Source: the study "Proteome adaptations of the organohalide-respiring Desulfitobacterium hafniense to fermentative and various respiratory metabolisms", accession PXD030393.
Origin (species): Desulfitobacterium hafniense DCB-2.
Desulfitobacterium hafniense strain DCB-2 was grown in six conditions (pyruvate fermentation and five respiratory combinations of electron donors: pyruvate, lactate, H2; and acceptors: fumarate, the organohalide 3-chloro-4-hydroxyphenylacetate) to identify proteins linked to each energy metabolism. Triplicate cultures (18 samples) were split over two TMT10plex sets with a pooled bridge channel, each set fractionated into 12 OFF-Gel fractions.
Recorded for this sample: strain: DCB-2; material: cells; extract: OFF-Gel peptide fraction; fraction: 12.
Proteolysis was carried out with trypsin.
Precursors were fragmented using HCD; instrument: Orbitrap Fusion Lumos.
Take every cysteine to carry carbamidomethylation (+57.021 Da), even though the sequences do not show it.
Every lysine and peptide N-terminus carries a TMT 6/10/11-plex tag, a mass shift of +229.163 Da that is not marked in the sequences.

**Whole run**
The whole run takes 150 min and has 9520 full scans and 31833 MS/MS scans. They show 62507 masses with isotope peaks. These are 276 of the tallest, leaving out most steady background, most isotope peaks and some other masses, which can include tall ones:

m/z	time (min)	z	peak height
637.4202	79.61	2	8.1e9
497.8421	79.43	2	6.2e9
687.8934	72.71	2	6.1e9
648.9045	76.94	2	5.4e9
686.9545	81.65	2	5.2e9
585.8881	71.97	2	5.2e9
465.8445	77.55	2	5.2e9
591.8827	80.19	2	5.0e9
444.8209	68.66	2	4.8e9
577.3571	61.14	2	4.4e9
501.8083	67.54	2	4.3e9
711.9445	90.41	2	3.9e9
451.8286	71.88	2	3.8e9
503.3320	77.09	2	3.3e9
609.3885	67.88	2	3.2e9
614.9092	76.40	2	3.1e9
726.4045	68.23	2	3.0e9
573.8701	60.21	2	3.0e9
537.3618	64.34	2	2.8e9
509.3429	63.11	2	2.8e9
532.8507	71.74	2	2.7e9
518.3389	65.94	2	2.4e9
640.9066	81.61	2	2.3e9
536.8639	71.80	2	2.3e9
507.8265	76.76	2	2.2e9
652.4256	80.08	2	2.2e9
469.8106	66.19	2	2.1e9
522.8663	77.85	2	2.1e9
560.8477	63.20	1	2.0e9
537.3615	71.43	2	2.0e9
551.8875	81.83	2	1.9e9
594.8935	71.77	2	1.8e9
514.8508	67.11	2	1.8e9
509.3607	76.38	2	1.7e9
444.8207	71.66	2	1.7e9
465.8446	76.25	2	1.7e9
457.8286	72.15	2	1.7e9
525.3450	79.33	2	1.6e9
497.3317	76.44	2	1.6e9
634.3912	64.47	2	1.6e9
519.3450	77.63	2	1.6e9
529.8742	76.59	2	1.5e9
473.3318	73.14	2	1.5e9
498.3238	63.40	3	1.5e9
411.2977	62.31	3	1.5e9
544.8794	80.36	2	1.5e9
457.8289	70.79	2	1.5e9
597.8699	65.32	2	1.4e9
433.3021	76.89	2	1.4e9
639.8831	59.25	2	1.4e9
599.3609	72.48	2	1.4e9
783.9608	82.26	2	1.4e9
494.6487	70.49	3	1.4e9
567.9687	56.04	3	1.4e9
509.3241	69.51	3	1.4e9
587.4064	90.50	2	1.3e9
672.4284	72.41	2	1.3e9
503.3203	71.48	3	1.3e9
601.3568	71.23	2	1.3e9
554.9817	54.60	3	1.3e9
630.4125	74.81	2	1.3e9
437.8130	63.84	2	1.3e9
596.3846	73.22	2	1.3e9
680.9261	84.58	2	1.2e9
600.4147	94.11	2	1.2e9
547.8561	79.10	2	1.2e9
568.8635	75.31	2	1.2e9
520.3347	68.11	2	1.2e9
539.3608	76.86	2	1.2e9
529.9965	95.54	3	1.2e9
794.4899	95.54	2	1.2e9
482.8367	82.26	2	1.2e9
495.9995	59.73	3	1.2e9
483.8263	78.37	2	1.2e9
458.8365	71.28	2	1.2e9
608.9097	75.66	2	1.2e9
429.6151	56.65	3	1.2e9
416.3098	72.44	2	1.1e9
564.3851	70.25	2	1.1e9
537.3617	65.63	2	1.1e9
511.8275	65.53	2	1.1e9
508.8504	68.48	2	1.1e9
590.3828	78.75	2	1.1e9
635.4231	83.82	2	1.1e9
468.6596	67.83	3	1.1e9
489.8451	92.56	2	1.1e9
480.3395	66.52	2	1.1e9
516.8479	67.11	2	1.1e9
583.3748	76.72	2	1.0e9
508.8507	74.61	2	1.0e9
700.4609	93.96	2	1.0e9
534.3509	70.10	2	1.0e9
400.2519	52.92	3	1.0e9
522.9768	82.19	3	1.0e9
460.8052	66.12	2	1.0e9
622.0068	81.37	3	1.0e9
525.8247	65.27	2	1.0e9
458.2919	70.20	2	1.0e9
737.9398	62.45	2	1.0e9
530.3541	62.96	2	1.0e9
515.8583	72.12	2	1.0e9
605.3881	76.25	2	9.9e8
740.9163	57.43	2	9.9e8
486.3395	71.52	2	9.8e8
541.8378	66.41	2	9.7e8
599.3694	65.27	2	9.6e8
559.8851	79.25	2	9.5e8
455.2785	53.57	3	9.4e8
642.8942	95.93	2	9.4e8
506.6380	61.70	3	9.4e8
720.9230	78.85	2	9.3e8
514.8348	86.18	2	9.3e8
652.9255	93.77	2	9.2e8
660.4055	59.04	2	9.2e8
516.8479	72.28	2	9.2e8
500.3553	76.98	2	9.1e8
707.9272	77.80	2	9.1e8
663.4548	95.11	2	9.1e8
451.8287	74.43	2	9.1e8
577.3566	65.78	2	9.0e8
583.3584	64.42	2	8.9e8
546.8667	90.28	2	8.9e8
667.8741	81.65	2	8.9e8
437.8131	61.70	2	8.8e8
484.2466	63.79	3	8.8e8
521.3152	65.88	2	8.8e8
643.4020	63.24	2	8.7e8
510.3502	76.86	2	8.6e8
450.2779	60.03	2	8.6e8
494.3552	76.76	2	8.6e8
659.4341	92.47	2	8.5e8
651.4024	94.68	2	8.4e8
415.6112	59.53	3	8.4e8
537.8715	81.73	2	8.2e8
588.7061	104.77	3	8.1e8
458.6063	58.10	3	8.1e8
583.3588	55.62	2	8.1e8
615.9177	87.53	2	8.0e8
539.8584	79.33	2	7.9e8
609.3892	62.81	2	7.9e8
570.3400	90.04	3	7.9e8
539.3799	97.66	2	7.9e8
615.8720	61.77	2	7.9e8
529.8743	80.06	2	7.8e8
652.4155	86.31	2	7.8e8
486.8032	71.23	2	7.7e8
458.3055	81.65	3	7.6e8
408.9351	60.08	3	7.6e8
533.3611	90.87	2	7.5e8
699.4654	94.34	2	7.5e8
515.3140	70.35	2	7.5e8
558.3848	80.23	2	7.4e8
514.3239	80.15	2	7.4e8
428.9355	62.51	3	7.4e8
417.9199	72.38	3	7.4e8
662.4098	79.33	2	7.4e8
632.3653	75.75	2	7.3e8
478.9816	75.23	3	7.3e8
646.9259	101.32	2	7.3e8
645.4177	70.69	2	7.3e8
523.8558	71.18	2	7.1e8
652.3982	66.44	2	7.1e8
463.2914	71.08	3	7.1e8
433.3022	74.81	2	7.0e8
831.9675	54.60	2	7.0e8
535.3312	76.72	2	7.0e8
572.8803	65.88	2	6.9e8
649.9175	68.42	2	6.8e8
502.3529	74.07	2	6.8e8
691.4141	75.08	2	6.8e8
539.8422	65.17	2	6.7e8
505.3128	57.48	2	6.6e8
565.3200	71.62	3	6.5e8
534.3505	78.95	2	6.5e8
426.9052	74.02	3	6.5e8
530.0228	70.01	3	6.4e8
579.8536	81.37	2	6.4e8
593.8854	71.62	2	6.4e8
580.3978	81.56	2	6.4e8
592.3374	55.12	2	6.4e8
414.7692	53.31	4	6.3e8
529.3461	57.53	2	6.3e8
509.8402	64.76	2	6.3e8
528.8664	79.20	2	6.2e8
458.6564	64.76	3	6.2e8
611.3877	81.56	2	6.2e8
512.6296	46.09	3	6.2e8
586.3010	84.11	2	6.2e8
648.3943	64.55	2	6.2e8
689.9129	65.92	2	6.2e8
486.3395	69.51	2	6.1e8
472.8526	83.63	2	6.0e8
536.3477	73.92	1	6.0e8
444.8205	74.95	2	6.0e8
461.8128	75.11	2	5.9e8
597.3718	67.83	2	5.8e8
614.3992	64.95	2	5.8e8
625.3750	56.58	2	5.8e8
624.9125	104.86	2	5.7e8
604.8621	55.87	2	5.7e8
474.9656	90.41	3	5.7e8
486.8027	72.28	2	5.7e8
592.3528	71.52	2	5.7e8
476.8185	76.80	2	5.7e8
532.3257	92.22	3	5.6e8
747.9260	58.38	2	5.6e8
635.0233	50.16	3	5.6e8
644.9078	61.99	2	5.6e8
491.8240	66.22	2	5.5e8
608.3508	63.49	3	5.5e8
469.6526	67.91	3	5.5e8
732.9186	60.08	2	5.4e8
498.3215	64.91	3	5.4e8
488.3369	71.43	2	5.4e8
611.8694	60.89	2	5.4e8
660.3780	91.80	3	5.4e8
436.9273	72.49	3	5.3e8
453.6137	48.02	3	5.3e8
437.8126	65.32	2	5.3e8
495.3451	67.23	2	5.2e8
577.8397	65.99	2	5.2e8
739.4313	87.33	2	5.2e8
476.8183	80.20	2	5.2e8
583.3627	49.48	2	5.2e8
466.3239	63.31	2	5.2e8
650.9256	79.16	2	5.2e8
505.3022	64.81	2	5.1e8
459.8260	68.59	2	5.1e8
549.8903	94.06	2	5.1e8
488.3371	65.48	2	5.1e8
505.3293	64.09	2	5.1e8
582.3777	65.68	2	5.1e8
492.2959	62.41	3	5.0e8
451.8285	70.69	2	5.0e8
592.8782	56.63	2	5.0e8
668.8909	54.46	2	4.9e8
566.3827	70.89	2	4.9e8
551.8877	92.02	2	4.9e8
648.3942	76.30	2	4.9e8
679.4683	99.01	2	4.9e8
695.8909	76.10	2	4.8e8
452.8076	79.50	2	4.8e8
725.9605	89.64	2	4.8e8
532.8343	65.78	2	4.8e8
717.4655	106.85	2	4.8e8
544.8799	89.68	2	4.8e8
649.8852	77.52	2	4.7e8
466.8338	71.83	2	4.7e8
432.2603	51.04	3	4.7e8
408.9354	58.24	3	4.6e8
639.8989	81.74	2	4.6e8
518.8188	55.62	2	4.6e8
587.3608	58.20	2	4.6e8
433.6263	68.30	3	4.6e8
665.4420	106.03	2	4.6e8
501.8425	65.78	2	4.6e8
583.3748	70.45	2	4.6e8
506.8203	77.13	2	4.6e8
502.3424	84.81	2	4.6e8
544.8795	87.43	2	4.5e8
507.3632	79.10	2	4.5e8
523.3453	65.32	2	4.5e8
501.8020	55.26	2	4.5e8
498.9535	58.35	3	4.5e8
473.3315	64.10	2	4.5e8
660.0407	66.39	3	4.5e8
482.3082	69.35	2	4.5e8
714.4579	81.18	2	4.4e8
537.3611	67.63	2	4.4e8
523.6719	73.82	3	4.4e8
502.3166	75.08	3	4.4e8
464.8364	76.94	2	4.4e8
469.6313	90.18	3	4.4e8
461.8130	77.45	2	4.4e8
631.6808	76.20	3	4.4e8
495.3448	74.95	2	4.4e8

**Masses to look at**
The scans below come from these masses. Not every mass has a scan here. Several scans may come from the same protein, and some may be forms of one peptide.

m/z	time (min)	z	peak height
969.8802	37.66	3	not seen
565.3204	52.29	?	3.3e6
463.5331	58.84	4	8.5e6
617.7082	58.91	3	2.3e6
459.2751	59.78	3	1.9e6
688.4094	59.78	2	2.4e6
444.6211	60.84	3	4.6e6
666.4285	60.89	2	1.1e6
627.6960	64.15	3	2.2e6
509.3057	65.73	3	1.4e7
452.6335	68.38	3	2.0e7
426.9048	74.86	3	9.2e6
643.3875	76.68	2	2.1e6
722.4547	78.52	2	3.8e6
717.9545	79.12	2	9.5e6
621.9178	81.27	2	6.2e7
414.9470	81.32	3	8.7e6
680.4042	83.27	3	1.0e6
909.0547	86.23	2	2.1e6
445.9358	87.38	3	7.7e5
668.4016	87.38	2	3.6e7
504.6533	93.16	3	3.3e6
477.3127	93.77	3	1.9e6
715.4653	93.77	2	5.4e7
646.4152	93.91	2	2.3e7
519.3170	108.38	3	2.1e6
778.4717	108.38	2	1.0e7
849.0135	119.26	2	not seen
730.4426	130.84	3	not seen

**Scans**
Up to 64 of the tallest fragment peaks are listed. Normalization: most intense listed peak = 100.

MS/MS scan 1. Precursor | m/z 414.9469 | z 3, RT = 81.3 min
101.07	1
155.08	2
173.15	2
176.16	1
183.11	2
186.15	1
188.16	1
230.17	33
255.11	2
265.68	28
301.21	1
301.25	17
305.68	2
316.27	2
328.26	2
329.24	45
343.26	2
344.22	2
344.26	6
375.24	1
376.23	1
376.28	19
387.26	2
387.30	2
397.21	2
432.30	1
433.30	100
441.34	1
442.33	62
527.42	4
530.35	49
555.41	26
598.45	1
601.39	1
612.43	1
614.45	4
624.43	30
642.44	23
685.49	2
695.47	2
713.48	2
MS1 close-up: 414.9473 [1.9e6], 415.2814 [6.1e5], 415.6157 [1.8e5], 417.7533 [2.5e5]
Peak identities: 155.08 internal PG | 230.17 tag ion | 265.68 y3++ | 301.25 a1 | 329.24 b1 | 376.28 y1 | 433.30 y2 | 442.33 b2 | 527.42 a3 | 530.35 y3 | 555.41 b3 | 601.39 y4 | 614.45 a4 | 624.43 b4-H2O | 642.44 b4 | 685.49 a5 | 695.47 b5-H2O | 713.48 b5
ID: VIISAPGK, probability 0.99

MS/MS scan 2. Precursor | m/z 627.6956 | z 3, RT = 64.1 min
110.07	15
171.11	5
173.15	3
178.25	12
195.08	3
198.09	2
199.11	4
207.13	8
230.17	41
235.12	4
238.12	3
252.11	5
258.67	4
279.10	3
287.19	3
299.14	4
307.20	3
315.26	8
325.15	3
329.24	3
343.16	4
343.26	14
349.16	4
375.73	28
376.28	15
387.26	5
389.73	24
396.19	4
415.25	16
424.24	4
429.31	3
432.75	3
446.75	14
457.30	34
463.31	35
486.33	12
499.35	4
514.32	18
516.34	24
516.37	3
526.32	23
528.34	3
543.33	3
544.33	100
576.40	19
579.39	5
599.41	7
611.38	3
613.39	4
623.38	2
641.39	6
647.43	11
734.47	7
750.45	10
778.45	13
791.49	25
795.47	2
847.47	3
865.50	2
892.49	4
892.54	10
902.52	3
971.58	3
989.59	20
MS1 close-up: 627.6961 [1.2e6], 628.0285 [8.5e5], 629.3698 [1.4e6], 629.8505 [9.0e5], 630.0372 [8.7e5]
Peak identities: 110.07 Imm-H | 171.11 internal PT-CO | 199.11 internal PT | 207.13 internal PH-CO | 230.17 tag ion | 235.12 internal PH | 252.11 internal HN | 299.14 internal NSP | 315.26 a1 | 343.16 internal PTGS | 343.26 b1 | 349.16 internal PHN | 376.28 y1 | 389.73 b5++ | 429.31 a2 | 446.75 b6++ | 457.30 b2 | 463.31 y2 | 516.34 a3 | 526.32 b3-H2O | 544.33 b3 | 576.40 y3 | 613.39 a4 | 623.38 b4-H2O | 641.39 b4 | 647.43 y4 | 734.47 y5 | 750.45 a5 | 778.45 b5 | 791.49 y6 | 892.49 b6 | 892.54 y7 | 971.58 y8-H2O | 989.59 y8
ID: INSPHNPTGSALSK, probability 0.99

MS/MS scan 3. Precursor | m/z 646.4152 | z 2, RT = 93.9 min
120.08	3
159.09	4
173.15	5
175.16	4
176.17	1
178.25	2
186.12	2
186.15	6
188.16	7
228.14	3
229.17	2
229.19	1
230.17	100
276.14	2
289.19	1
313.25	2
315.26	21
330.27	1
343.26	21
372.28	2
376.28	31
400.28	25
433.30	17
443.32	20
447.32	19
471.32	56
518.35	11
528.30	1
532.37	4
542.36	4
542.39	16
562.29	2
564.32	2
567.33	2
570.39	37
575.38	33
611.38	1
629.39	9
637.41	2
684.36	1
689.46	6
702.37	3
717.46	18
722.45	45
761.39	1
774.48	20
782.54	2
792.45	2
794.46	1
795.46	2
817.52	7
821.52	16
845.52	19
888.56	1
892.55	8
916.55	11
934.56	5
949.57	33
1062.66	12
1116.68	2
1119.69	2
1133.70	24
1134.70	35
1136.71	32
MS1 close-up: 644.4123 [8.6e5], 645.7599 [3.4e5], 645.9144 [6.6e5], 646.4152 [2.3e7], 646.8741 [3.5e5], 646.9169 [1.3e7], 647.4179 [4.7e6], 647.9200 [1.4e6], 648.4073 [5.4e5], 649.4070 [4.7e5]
Peak identities: 120.08 Imm-F | 228.14 internal GAV | 230.17 tag ion | 276.14 internal FGA | 315.26 a1 | 343.26 b1 | 372.28 a2 | 376.28 y1 | 400.28 b2 | 443.32 a3 | 447.32 y2 | 471.32 b3 | 518.35 y3 | 542.39 a4 | 570.39 b4 | 575.38 y4 | 637.41 precursor-H2O++ | 689.46 a5 | 717.46 b5 | 722.45 y5 | 774.48 b6 | 817.52 a7 | 821.52 y6 | 845.52 b7 | 888.56 a8 | 892.55 y7 | 916.55 b8 | 949.57 y8
ID: LGAVFGAAK, probability 0.99

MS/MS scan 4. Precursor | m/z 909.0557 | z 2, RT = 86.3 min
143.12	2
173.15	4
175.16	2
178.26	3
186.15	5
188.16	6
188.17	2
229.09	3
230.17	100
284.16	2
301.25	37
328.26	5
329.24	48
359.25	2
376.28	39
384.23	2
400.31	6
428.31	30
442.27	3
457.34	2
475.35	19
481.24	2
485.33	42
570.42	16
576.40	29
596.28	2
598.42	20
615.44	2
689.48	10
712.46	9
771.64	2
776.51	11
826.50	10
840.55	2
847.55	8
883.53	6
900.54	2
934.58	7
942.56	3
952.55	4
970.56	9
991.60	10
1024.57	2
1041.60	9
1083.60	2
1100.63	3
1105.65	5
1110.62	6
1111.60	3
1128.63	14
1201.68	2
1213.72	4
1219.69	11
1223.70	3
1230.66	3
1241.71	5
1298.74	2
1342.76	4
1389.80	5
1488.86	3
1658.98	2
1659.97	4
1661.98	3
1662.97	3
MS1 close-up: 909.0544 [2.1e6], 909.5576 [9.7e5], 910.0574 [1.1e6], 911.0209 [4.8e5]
Peak identities: 229.09 internal NN | 230.17 tag ion | 301.25 a1 | 329.24 b1 | 359.25 y1-NH3 | 376.28 y1 | 384.23 internal VGIN | 400.31 a2 | 428.31 b2 | 457.34 a3 | 475.35 y2 | 485.33 b3 | 570.42 a4 | 576.40 y3 | 598.42 b4 | 689.48 y4 | 712.46 b5 | 776.51 y5 | 826.50 b6 | 847.55 y6 | 883.53 b7 | 900.54 precursor-NH3++ | 934.58 y7 | 942.56 a8 | 952.55 b8-H2O | 970.56 b8 | 991.60 y8 | 1024.57 b9-NH3 | 1041.60 b9 | 1100.63 a10 | 1105.65 y9 | 1110.62 b10-H2O | 1111.60 b10-NH3 | 1128.63 b10 | 1201.68 y10-H2O | 1213.72 a11 | 1219.69 y10 | 1223.70 b11-H2O | 1241.71 b11 | 1342.76 b12 | 1389.80 y12 | 1488.86 y13
ID: VVGINNGSASITVK, probability 0.99

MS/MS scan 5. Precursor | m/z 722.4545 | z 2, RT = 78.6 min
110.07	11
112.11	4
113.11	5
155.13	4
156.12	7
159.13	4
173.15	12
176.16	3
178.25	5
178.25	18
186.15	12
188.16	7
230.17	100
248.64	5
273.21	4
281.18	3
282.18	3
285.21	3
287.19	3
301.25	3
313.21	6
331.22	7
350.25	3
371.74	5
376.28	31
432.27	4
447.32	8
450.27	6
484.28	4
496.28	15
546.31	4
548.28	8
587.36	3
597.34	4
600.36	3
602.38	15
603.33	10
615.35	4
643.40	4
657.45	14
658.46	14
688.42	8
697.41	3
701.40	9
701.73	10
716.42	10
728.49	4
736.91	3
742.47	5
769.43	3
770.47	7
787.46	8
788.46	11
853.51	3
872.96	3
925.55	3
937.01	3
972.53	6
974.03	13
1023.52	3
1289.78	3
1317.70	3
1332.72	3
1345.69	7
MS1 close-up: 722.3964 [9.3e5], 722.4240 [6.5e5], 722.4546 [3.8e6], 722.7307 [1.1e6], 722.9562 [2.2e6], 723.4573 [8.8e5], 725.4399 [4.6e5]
Peak identities: 230.17 tag ion | 331.22 b1 | 376.28 y1 | 432.27 b2 | 447.32 y2 | 546.31 b3 | 603.33 b4 | 657.45 y4 | 688.42 a5 | 716.42 b5 | 728.49 y5 | 787.46 b6
ID: TTNGLAPLAK, probability 0.99

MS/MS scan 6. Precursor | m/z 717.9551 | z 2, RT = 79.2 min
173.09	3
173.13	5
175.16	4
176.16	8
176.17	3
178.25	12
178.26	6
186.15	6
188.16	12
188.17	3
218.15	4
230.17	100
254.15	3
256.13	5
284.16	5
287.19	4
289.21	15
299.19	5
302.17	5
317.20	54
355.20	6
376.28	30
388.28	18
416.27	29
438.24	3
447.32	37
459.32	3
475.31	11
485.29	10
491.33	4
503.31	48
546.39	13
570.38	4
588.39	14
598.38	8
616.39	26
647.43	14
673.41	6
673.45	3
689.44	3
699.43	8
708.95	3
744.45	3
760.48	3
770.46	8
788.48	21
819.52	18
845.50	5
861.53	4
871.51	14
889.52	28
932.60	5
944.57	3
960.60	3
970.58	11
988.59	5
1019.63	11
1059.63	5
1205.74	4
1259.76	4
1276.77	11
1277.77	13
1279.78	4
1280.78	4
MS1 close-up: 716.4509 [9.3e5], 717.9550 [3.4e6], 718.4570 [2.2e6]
Peak identities: 173.09 internal TA | 230.17 tag ion | 284.16 internal SLT-H2O | 289.21 a1 | 302.17 internal SLT | 317.20 b1 | 376.28 y1 | 388.28 a2 | 416.27 b2 | 447.32 y2 | 475.31 a3 | 485.29 b3-H2O | 503.31 b3 | 546.39 y3 | 588.39 a4 | 598.38 b4-H2O | 616.39 b4 | 647.43 y4 | 699.43 b5-H2O | 708.95 precursor-H2O++ | 760.48 a6 | 770.46 b6-H2O | 788.48 b6 | 819.52 y6 | 861.53 a7 | 871.51 b7-H2O | 889.52 b7 | 932.60 y7 | 960.60 a8 | 970.58 b8-H2O | 988.59 b8 | 1019.63 y8 | 1059.63 b9
ID: SVSLTATVAK, probability 0.99

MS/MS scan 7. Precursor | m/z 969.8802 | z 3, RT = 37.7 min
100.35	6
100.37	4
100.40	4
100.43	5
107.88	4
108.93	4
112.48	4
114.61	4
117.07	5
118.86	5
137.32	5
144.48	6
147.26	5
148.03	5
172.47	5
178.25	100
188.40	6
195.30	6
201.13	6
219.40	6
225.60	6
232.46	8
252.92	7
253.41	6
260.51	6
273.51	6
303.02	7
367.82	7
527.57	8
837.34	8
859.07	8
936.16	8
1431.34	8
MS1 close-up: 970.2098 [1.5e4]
Peak identities: none made
ID: unidentified

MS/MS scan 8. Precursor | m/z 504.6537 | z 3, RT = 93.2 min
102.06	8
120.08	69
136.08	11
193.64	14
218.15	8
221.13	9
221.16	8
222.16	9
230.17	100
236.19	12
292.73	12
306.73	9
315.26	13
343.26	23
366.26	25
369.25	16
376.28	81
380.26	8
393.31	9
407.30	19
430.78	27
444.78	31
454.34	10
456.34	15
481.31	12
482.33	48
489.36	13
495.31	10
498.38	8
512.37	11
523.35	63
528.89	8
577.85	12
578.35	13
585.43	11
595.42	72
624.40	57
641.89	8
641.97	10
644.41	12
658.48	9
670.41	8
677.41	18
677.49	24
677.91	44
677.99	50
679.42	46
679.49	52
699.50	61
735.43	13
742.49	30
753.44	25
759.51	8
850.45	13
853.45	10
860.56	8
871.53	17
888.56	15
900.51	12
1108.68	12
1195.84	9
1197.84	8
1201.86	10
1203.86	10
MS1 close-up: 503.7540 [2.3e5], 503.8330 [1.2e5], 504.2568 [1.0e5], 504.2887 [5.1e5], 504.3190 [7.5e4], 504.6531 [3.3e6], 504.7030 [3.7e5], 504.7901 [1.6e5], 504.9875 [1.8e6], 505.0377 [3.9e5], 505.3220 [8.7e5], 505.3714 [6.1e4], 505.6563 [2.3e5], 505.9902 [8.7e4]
Peak identities: 102.06 Imm-E | 120.08 Imm-F | 193.64 b1++ | 230.17 tag ion | 306.73 b3++ | 376.28 y1 | 380.26 b4++ | 444.78 b5++ | 482.33 b2-NH3 | 495.31 b6++ | 523.35 y2 | 595.42 b3-NH3 | 624.40 y3 | 735.43 y4-H2O | 742.49 b4-NH3 | 753.44 y4 | 759.51 b4 | 860.56 a5 | 871.53 b5-NH3 | 888.56 b5 | 900.51 y5 | 1108.68 y7-H2O
ID: RLLFETFK, probability 0.99

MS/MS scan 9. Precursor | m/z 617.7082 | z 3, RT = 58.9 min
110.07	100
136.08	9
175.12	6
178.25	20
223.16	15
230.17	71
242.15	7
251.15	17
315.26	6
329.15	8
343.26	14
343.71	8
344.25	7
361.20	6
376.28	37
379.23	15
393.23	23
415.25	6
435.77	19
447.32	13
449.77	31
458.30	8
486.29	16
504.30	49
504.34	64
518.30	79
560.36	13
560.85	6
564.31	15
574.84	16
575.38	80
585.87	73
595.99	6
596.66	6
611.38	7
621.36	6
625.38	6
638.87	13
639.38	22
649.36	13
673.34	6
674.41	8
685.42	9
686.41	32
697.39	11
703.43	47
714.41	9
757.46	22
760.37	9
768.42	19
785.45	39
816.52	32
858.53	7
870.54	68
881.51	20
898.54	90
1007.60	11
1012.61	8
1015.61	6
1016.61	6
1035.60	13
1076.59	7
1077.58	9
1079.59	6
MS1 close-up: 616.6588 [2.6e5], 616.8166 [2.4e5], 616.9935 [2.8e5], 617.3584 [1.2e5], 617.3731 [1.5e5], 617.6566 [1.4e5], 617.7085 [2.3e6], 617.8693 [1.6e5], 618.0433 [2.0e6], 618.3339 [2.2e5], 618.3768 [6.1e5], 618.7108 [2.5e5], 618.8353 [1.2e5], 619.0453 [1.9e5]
Peak identities: 110.07 Imm-H | 223.16 internal LH-CO | 230.17 tag ion | 242.15 internal LQ | 251.15 internal LH | 329.15 internal EQA | 376.28 y1 | 393.23 b5++ | 447.32 y2 | 449.77 b6++ | 504.34 y3 | 518.30 b7++ | 560.85 y9-NH3++ | 574.84 b8++ | 575.38 y4 | 638.87 b9++ | 686.41 y5-NH3 | 697.39 b4-NH3 | 703.43 y5 | 714.41 b4 | 757.46 a5 | 768.42 b5-NH3 | 785.45 b5 | 816.52 y6 | 870.54 a6 | 881.51 b6-NH3 | 898.54 b6 | 1007.60 a7 | 1035.60 b7
ID: REQAALHLQAGAK, probability 0.99

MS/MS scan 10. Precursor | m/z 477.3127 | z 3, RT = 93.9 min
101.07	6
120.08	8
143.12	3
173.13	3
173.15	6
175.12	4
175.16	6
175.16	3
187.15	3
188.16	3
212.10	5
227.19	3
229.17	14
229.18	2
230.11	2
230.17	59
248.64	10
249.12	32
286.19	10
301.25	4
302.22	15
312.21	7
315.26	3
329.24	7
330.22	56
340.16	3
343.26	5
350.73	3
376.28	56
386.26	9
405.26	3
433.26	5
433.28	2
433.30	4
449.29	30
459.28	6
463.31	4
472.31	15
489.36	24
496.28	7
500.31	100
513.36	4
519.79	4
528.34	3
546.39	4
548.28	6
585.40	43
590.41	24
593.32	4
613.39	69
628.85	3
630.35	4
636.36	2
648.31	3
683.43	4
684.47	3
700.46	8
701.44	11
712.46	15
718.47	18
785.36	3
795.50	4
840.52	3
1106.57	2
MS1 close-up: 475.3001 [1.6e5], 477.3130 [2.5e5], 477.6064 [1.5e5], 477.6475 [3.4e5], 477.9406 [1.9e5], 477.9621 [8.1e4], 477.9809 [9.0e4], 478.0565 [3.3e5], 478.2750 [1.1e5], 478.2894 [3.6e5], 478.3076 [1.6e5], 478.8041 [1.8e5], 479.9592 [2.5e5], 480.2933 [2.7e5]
Peak identities: 101.07 Imm-Q | 212.10 internal QT-H2O | 230.11 internal QT | 230.17 tag ion | 301.25 a1 | 329.24 b1 | 350.73 y4-H2O++ | 376.28 y1 | 386.26 b2 | 472.31 a3 | 489.36 y2 | 500.31 b3 | 585.40 a4 | 590.41 y3 | 613.39 b4 | 684.47 a5 | 700.46 y4-H2O | 701.44 y4-NH3 | 712.46 b5 | 718.47 y4 | 840.52 b6
ID: VGNLVQTLK, probability 0.99

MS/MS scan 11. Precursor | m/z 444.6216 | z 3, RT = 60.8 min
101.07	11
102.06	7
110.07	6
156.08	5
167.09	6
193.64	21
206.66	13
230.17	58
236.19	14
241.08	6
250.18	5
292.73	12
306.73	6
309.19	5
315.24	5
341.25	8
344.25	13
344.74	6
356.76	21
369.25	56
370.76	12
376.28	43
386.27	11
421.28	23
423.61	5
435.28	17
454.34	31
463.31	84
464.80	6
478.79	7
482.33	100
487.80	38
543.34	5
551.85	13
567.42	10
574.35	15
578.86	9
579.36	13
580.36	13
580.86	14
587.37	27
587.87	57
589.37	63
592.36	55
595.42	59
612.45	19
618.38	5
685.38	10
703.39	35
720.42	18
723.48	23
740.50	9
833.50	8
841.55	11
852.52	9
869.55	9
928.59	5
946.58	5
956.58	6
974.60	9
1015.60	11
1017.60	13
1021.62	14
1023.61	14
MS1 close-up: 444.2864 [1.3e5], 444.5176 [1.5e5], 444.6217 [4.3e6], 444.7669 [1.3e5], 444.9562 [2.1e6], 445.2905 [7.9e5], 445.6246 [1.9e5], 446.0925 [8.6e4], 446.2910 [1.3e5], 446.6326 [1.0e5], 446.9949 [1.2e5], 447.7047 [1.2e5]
Peak identities: 101.07 Imm-Q | 102.06 Imm-E | 193.64 b1++ | 230.17 tag ion | 250.18 b2++ | 306.73 b3++ | 370.76 b4++ | 376.28 y1 | 386.27 b1 | 435.28 b5++ | 463.31 y2 | 478.79 b6++ | 482.33 b2-NH3 | 574.35 y3-H2O | 592.36 y3 | 595.42 b3-NH3 | 612.45 b3 | 703.39 y4-NH3 | 720.42 y4 | 723.48 b4-NH3 | 740.50 b4 | 833.50 y5 | 841.55 a5 | 852.52 b5-NH3 | 869.55 b5 | 928.59 a6 | 946.58 y6 | 956.58 b6
ID: RLLQESK, probability 0.99

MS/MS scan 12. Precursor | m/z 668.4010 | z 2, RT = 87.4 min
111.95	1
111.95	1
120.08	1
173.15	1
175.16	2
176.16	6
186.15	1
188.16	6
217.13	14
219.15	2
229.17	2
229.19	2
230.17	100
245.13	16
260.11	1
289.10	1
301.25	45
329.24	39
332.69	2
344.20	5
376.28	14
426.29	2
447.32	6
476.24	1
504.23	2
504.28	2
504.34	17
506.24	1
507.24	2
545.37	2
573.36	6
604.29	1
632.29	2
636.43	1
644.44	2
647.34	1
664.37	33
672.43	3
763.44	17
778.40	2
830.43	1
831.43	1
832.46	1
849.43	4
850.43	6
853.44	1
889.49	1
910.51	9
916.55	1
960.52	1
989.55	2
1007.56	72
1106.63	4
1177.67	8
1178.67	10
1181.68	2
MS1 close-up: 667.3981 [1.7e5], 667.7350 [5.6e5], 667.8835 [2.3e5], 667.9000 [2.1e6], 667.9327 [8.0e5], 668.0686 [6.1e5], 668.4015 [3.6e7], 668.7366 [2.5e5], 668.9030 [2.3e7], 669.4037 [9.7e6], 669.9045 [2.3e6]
Peak identities: 120.08 Imm-F | 217.13 internal PF-CO | 230.17 tag ion | 245.13 internal PF | 260.11 internal VC | 289.10 internal CGA | 301.25 a1 | 329.24 b1 | 332.69 y4++ | 344.20 internal PFV | 376.28 y1 | 426.29 b2 | 447.32 y2 | 504.23 internal PFVC | 504.28 y7++ | 504.34 y3 | 545.37 a3 | 573.36 b3 | 632.29 internal PFVCGA | 644.44 a4 | 647.34 y4-NH3 | 664.37 y4 | 672.43 b4 | 763.44 y5 | 832.46 b5 | 889.49 b6 | 910.51 y6 | 960.52 b7 | 1007.56 y7
ID: VPFVCGAK, probability 0.99

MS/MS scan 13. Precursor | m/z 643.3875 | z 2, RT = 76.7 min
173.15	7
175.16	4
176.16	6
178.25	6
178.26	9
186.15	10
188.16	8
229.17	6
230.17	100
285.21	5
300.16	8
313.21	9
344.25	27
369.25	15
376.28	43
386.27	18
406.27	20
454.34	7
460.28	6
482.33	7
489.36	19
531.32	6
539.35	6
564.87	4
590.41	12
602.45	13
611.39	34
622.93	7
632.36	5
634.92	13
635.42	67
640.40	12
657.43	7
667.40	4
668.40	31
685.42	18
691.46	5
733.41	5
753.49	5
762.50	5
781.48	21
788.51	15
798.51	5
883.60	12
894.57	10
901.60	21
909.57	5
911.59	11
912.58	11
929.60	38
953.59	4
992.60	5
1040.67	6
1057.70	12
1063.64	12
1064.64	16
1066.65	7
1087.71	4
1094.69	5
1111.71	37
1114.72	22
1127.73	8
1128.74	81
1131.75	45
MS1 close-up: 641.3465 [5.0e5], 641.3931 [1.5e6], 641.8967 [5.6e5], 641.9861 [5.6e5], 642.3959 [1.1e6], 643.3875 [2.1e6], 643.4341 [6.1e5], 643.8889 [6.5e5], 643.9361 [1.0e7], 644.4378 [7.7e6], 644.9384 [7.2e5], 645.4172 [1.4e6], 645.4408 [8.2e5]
Peak identities: 230.17 tag ion | 376.28 y1 | 460.28 b2-CH4SO | 489.36 y2 | 531.32 b3-CH4SO | 590.41 y3 | 611.39 precursor-CH4SO++ | 632.36 b4-CH4SO | 691.46 y4 | 733.41 b5-CH4SO | 762.50 y5 | 909.57 y6
ID: M(ox)FATTLK, probability 0.90

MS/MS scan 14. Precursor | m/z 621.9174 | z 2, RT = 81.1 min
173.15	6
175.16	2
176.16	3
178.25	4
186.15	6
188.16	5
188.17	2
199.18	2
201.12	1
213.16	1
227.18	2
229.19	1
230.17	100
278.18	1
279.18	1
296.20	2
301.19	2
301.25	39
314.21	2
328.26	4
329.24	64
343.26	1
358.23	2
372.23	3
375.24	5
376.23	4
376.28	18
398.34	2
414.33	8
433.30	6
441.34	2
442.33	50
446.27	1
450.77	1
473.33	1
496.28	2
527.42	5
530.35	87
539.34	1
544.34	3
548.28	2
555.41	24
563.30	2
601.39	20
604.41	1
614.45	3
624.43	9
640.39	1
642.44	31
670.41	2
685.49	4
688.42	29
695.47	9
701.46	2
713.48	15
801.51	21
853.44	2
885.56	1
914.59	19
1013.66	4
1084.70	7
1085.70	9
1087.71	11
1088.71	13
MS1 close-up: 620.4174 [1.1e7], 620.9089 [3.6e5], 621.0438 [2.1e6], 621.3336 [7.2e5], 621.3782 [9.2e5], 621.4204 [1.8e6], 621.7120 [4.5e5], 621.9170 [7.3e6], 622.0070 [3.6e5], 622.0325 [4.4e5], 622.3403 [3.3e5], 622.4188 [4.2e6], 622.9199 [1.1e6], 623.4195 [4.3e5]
Same neutral mass as scan 1, at another charge and at about the same time. The peaks in common include that scan's b2, b3, b4, b5, y1, y2, y3 and y4.
Peak identities: 199.18 internal II-CO | 201.12 internal IS | 227.18 internal II | 230.17 tag ion | 296.20 internal IIS-H2O | 301.25 a1 | 314.21 internal IIS | 329.24 b1 | 376.28 y1 | 414.33 a2 | 433.30 y2 | 442.33 b2 | 527.42 a3 | 530.35 y3 | 555.41 b3 | 601.39 y4 | 614.45 a4 | 624.43 b4-H2O | 642.44 b4 | 670.41 y5-H2O | 685.49 a5 | 688.42 y5 | 695.47 b5-H2O | 713.48 b5 | 801.51 y6 | 914.59 y7
ID: VIISAPGK, probability 0.99

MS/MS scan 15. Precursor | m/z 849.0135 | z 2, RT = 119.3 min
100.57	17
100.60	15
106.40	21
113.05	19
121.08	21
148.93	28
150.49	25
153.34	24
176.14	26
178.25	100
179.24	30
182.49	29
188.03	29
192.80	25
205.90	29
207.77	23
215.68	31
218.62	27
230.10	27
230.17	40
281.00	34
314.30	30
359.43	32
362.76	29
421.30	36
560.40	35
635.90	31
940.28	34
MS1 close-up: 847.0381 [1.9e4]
Peak identities: none made
ID: unassigned

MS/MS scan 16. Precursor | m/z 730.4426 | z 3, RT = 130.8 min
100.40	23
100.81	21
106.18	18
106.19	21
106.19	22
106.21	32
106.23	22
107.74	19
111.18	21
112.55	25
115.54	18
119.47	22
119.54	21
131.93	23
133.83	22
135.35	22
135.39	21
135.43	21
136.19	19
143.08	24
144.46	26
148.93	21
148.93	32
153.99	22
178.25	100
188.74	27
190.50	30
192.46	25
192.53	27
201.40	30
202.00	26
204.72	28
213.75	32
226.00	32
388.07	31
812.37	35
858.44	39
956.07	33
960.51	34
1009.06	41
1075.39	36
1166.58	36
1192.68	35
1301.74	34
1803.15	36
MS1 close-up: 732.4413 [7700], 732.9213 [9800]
Peak identities: none made
ID: not identified

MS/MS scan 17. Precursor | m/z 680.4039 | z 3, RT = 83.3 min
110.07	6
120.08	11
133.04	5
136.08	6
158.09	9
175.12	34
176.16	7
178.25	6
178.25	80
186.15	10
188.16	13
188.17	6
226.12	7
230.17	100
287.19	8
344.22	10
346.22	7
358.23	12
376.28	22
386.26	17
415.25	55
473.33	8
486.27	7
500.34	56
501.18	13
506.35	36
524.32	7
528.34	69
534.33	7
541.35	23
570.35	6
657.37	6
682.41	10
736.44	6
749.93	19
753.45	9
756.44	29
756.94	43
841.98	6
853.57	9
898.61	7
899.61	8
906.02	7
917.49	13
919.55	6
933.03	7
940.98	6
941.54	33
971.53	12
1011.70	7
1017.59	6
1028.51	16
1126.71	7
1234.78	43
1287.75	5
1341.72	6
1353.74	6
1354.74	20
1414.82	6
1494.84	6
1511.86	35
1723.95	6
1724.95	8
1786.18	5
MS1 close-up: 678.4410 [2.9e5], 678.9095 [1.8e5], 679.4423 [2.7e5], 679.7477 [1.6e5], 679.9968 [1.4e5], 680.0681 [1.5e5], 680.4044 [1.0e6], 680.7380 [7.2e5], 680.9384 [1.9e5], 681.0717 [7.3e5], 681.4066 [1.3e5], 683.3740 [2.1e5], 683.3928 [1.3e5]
Peak identities: 133.04 Imm-C(cam) | 158.09 y1-NH3 | 175.12 y1 | 226.12 internal PGA | 230.17 tag ion | 287.19 b1 | 358.23 b2 | 415.25 b3 | 500.34 a4 | 501.18 internal PGACD | 506.35 y7++ | 524.32 y5-NH3 | 528.34 b4 | 541.35 y5 | 682.41 b6 | 749.93 b11++ | 753.45 b7 | 756.44 y12++ | 756.94 y12++ iso1 | 898.61 y6 | 1011.70 y7 | 1028.51 b9 | 1126.71 y8 | 1414.82 y11 | 1494.84 y12-NH3 | 1511.86 y12
ID: GAGIPGACDIKPIGVR, probability 0.99

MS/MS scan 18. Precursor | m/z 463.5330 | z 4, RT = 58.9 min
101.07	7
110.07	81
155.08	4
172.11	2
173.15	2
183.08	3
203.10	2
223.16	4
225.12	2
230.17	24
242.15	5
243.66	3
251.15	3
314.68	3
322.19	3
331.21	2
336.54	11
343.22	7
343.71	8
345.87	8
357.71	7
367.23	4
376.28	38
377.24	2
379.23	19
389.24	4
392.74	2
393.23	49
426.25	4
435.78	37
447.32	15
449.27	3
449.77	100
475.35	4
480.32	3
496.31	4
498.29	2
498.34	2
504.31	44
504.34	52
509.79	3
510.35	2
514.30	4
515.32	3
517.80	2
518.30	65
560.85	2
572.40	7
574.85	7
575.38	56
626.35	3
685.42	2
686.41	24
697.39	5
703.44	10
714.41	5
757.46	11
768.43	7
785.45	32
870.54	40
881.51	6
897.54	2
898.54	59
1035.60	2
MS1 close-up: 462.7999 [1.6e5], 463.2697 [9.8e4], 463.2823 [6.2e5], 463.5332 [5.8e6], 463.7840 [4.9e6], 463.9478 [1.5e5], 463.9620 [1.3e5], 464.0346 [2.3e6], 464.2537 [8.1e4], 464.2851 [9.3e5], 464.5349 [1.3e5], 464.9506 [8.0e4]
The same neutral mass as scan 9, at another charge and at about the same time. Recurring here: that scan's b7, b7++, b8++, y1, y2, y3, y4 and y5.
Peak identities: 101.07 Imm-Q | 110.07 Imm-H | 223.16 internal LH-CO | 230.17 tag ion | 242.15 internal LQ | 251.15 internal LH | 322.19 b3++ | 345.87 b7+++ | 357.71 b4++ | 376.28 y1 | 393.23 b5++ | 426.25 b9+++ | 447.32 y2 | 449.77 b6++ | 498.29 b2-NH3 | 504.34 y3 | 509.79 b7-NH3++ | 515.32 b2 | 518.30 b7++ | 560.85 y9-NH3++ | 574.85 b8++ | 575.38 y4 | 626.35 b3-NH3 | 686.41 y5-NH3 | 697.39 b4-NH3 | 703.44 y5 | 714.41 b4 | 757.46 a5 | 768.43 b5-NH3 | 785.45 b5 | 870.54 a6 | 881.51 b6-NH3 | 898.54 b6 | 1035.60 b7
ID: REQAALHLQAGAK, probability 0.99

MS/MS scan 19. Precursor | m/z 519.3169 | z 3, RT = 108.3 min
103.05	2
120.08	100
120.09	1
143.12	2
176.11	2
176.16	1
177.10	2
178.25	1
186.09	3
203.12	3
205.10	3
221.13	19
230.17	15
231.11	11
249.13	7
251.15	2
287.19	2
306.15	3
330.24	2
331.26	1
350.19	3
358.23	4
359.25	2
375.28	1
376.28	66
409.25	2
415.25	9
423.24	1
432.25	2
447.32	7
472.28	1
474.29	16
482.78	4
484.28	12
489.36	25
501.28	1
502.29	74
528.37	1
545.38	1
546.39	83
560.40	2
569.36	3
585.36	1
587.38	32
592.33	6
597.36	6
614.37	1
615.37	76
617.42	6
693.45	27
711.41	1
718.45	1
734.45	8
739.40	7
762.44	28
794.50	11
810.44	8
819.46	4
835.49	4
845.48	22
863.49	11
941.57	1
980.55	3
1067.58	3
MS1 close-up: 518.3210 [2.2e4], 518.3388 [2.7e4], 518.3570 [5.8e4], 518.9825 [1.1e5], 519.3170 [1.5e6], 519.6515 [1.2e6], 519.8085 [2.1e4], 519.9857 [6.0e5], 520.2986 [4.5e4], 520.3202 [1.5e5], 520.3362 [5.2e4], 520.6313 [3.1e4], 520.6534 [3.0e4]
Peak identities: 120.08 Imm-F | 177.10 internal FG-CO | 205.10 internal FG | 221.13 internal FT-CO | 230.17 tag ion | 231.11 internal FT-H2O | 249.13 internal FT | 287.19 b1 | 306.15 internal TFG | 330.24 a2 | 358.23 b2 | 359.25 y1-NH3 | 376.28 y1 | 415.25 b3 | 474.29 a4 | 484.28 b4-H2O | 489.36 y2 | 502.29 b4 | 528.37 y3-H2O | 546.39 y3 | 587.38 a5 | 597.36 b5-H2O | 615.37 b5 | 693.45 y4 | 734.45 a6 | 762.44 b6 | 794.50 y5 | 835.49 a7 | 845.48 b7-H2O | 863.49 b7 | 941.57 y6 | 1067.58 b9
ID: GAGSIFTFGIK, probability 0.99

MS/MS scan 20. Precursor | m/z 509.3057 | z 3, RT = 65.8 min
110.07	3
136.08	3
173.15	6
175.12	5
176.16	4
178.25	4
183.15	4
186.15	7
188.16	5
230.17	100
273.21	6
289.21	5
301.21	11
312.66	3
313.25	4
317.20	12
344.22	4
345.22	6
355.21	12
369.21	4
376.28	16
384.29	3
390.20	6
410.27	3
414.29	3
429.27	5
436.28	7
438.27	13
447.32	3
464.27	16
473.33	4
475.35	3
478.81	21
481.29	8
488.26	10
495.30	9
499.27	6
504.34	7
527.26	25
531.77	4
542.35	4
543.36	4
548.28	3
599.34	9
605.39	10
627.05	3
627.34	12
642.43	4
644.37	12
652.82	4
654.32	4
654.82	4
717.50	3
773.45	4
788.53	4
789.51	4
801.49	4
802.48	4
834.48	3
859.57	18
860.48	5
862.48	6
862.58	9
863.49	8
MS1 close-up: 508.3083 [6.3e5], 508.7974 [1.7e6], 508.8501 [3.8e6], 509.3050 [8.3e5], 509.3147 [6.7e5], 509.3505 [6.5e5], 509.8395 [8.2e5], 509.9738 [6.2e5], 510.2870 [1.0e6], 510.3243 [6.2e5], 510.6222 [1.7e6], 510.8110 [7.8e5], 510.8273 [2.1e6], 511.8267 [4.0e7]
Peak identities: 110.07 Imm-H | 230.17 tag ion | 312.66 b3++ | 369.21 b4++ | 376.28 y1 | 390.20 b1 | 447.32 y2 | 499.27 a2 | 504.34 y3 | 527.26 b2 | 605.39 y4 | 789.51 y6
ID: CHPLAITGAK, probability 0.99

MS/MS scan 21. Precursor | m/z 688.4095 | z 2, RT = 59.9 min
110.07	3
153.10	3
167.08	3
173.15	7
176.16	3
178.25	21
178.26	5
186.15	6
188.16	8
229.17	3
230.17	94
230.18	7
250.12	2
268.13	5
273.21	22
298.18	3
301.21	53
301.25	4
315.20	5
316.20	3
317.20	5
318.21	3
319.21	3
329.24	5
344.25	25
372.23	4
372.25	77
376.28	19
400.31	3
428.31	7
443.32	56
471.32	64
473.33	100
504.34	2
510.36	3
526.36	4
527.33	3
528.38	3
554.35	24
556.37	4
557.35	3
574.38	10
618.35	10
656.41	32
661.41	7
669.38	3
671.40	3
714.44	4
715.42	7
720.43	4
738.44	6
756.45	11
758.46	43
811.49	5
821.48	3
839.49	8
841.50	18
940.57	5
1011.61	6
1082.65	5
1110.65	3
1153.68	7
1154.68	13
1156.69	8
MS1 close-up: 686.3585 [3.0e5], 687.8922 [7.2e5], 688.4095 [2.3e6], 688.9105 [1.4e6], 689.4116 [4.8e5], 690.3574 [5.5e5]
Peak identities: 230.17 tag ion | 273.21 a1 | 301.21 b1 | 344.25 a2 | 372.25 b2 | 376.28 y1 | 443.32 a3 | 471.32 b3 | 473.33 y2 | 554.35 b4-CH4SO | 556.37 y3-H2O | 557.35 y3-NH3 | 574.38 y3 | 618.35 b4 | 656.41 precursor-CH4SO++ | 661.41 y4 | 738.44 b6-CH4SO | 758.46 y5 | 839.49 b7-CH4SO | 841.50 y6-CH4SO | 940.57 y7-CH4SO | 1011.61 y8-CH4SO
ID: AAVM(ox)PSTPK, probability 0.99

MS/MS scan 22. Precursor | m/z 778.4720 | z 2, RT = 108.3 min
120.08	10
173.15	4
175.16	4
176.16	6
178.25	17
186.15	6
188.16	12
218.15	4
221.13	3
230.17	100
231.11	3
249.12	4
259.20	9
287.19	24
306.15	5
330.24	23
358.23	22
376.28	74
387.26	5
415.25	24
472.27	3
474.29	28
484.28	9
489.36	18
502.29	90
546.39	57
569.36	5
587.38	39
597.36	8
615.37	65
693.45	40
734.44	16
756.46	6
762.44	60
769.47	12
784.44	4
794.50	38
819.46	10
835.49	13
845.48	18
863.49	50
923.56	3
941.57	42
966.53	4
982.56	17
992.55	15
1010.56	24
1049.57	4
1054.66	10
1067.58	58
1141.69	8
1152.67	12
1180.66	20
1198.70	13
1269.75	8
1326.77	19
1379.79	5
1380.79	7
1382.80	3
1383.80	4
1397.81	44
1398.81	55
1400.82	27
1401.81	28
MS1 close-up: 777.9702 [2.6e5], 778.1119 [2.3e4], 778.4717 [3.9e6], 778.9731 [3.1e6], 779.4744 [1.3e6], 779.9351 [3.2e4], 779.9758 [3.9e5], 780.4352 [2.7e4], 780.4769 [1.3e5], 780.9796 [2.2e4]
The same neutral mass as scan 19, in a different charge state and at about the same time. Recurring here: that scan's b7, b9, y1, y2, y3, y4, y5 and y6.
Peak identities: 120.08 Imm-F | 221.13 internal FT-CO | 230.17 tag ion | 231.11 internal FT-H2O | 249.12 internal FT | 259.20 a1 | 287.19 b1 | 306.15 internal TFG | 330.24 a2 | 358.23 b2 | 376.28 y1 | 387.26 a3 | 415.25 b3 | 474.29 a4 | 484.28 b4-H2O | 489.36 y2 | 502.29 b4 | 546.39 y3 | 587.38 a5 | 597.36 b5-H2O | 615.37 b5 | 693.45 y4 | 734.44 a6 | 762.44 b6 | 769.47 precursor-H2O++ | 794.50 y5 | 835.49 a7 | 845.48 b7-H2O | 863.49 b7 | 923.56 y6-H2O | 941.57 y6 | 982.56 a8 | 992.55 b8-H2O | 1010.56 b8 | 1049.57 b9-H2O | 1054.66 y7 | 1067.58 b9 | 1141.69 y8 | 1152.67 a10 | 1180.66 b10 | 1198.70 y9 | 1269.75 y10
ID: GAGSIFTFGIK, probability 0.99

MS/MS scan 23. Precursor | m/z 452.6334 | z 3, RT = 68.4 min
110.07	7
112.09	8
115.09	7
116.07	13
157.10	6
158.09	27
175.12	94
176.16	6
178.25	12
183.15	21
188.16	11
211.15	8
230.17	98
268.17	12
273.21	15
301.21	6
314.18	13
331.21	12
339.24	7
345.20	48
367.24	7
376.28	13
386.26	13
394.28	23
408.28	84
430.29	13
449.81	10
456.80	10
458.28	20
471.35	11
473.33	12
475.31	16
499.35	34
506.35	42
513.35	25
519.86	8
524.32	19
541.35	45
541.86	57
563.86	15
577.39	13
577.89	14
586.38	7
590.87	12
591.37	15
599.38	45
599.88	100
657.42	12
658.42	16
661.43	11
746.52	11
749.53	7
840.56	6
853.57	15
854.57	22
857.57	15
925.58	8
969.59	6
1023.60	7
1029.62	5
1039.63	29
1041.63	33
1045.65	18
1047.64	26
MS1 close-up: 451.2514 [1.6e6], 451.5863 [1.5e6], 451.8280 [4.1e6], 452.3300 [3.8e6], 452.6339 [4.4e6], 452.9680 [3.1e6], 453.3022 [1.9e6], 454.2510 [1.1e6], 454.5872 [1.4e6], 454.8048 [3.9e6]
Against scan 17, the neutral mass is about 683.31 Da lighter. Shared peaks include that scan's y1, y5 and y7++. Shifted by that mass, divided by the ion's charge: that scan's b9 to 345.20 (b1 here), b11++ to 408.28 (b3++ here).
Peak identities: 112.09 Imm-R-NH3 | 158.09 y1-NH3 | 175.12 y1 | 230.17 tag ion | 268.17 internal PIG | 314.18 y3-NH3 | 331.21 y3 | 345.20 b1 | 367.24 internal PIGV | 408.28 b3++ | 430.29 a2 | 449.81 y6++ | 456.80 b4++ | 458.28 b2 | 506.35 y7++ | 513.35 b5++ | 524.32 y5-NH3 | 541.35 y5 | 541.86 b6++
ID: DIKPIGVR, probability 0.99

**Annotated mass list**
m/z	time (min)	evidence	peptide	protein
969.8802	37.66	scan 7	not assigned	-
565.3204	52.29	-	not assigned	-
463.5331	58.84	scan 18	REQAALHLQAGAK	Glyceraldehyde-3-phosphate dehydrogenase (B8FWG9)
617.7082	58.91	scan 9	REQAALHLQAGAK	Glyceraldehyde-3-phosphate dehydrogenase (B8FWG9)
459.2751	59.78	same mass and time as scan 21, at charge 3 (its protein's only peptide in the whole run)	AAVM(ox)PSTPK	B3/4 domain protein (B8FSM8) (rests on one peptide)
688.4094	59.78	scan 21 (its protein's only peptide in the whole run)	AAVM(ox)PSTPK	B3/4 domain protein (B8FSM8) (rests on one peptide)
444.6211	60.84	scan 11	RLLQESK	Aminotransferase (B8G247)
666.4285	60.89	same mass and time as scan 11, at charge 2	RLLQESK	Aminotransferase (B8G247)
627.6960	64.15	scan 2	INSPHNPTGSALSK	Aminotransferase (B8G247)
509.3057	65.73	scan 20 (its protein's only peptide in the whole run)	CHPLAITGAK	moaC (rests on one peptide)
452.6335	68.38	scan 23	DIKPIGVR	Hydrogenase (NiFe) small subunit HydA (B8FWF7)
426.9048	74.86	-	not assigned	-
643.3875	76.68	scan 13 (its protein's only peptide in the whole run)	M(ox)FATTLK	murJ (rests on one peptide)
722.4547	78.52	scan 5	TTNGLAPLAK	Glyceraldehyde-3-phosphate dehydrogenase (B8FWG9)
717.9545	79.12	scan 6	SVSLTATVAK	RNA methyltransferase, TrmH family, group 3 (B8G1U5)
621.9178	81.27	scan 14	VIISAPGK	Glyceraldehyde-3-phosphate dehydrogenase (B8FWG9)
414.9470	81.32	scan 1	VIISAPGK	Glyceraldehyde-3-phosphate dehydrogenase (B8FWG9)
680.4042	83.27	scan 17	GAGIPGACDIKPIGVR	Hydrogenase (NiFe) small subunit HydA (B8FWF7)
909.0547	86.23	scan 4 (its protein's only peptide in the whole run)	VVGINNGSASITVK	Ig domain protein group 2 domain protein (B8FYX1) (rests on one peptide)
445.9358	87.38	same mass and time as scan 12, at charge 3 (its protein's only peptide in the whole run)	VPFVCGAK	pdxS (rests on one peptide)
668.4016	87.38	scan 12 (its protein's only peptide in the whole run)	VPFVCGAK	pdxS (rests on one peptide)
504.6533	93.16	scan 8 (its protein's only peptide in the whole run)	RLLFETFK	Stage 0 sporulation protein A homolog (B8FZ84) (rests on one peptide)
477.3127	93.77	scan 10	VGNLVQTLK	RNA methyltransferase, TrmH family, group 3 (B8G1U5)
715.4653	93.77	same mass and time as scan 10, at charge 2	VGNLVQTLK	RNA methyltransferase, TrmH family, group 3 (B8G1U5)
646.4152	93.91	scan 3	LGAVFGAAK	Aminotransferase (B8G247)
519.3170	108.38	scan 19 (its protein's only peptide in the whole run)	GAGSIFTFGIK	O-acetylhomoserine/O-acetylserine sulfhydrylase (B8G0Z0) (rests on one peptide)
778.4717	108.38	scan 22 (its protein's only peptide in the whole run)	GAGSIFTFGIK	O-acetylhomoserine/O-acetylserine sulfhydrylase (B8G0Z0) (rests on one peptide)
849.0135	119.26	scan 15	not assigned	-
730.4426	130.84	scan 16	not assigned	-

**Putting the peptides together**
- Scans 1, 5, 9, 14 and 18: 3 peptides of Glyceraldehyde-3-phosphate dehydrogenase (Dhaf_2756, B8FWG9). These scans cover residues 104-116, 118-125 and 154-163 of its 336 residues.
- Scans 2, 3 and 11: 3 peptides of Aminotransferase (Dhaf_1309, B8G247). These scans cover residues 150-163, 225-233 and 270-276 of its 378 residues.
- Scans 6 and 10: 2 peptides of RNA methyltransferase, TrmH family, group 3 (Dhaf_0401, B8G1U5). These scans cover residues 132-141 and 155-163 of its 246 residues.
- Scans 17 and 23: 2 peptides of Hydrogenase (NiFe) small subunit HydA (Dhaf_2743, B8FWF7). These scans cover residues 159-174 of its 362 residues.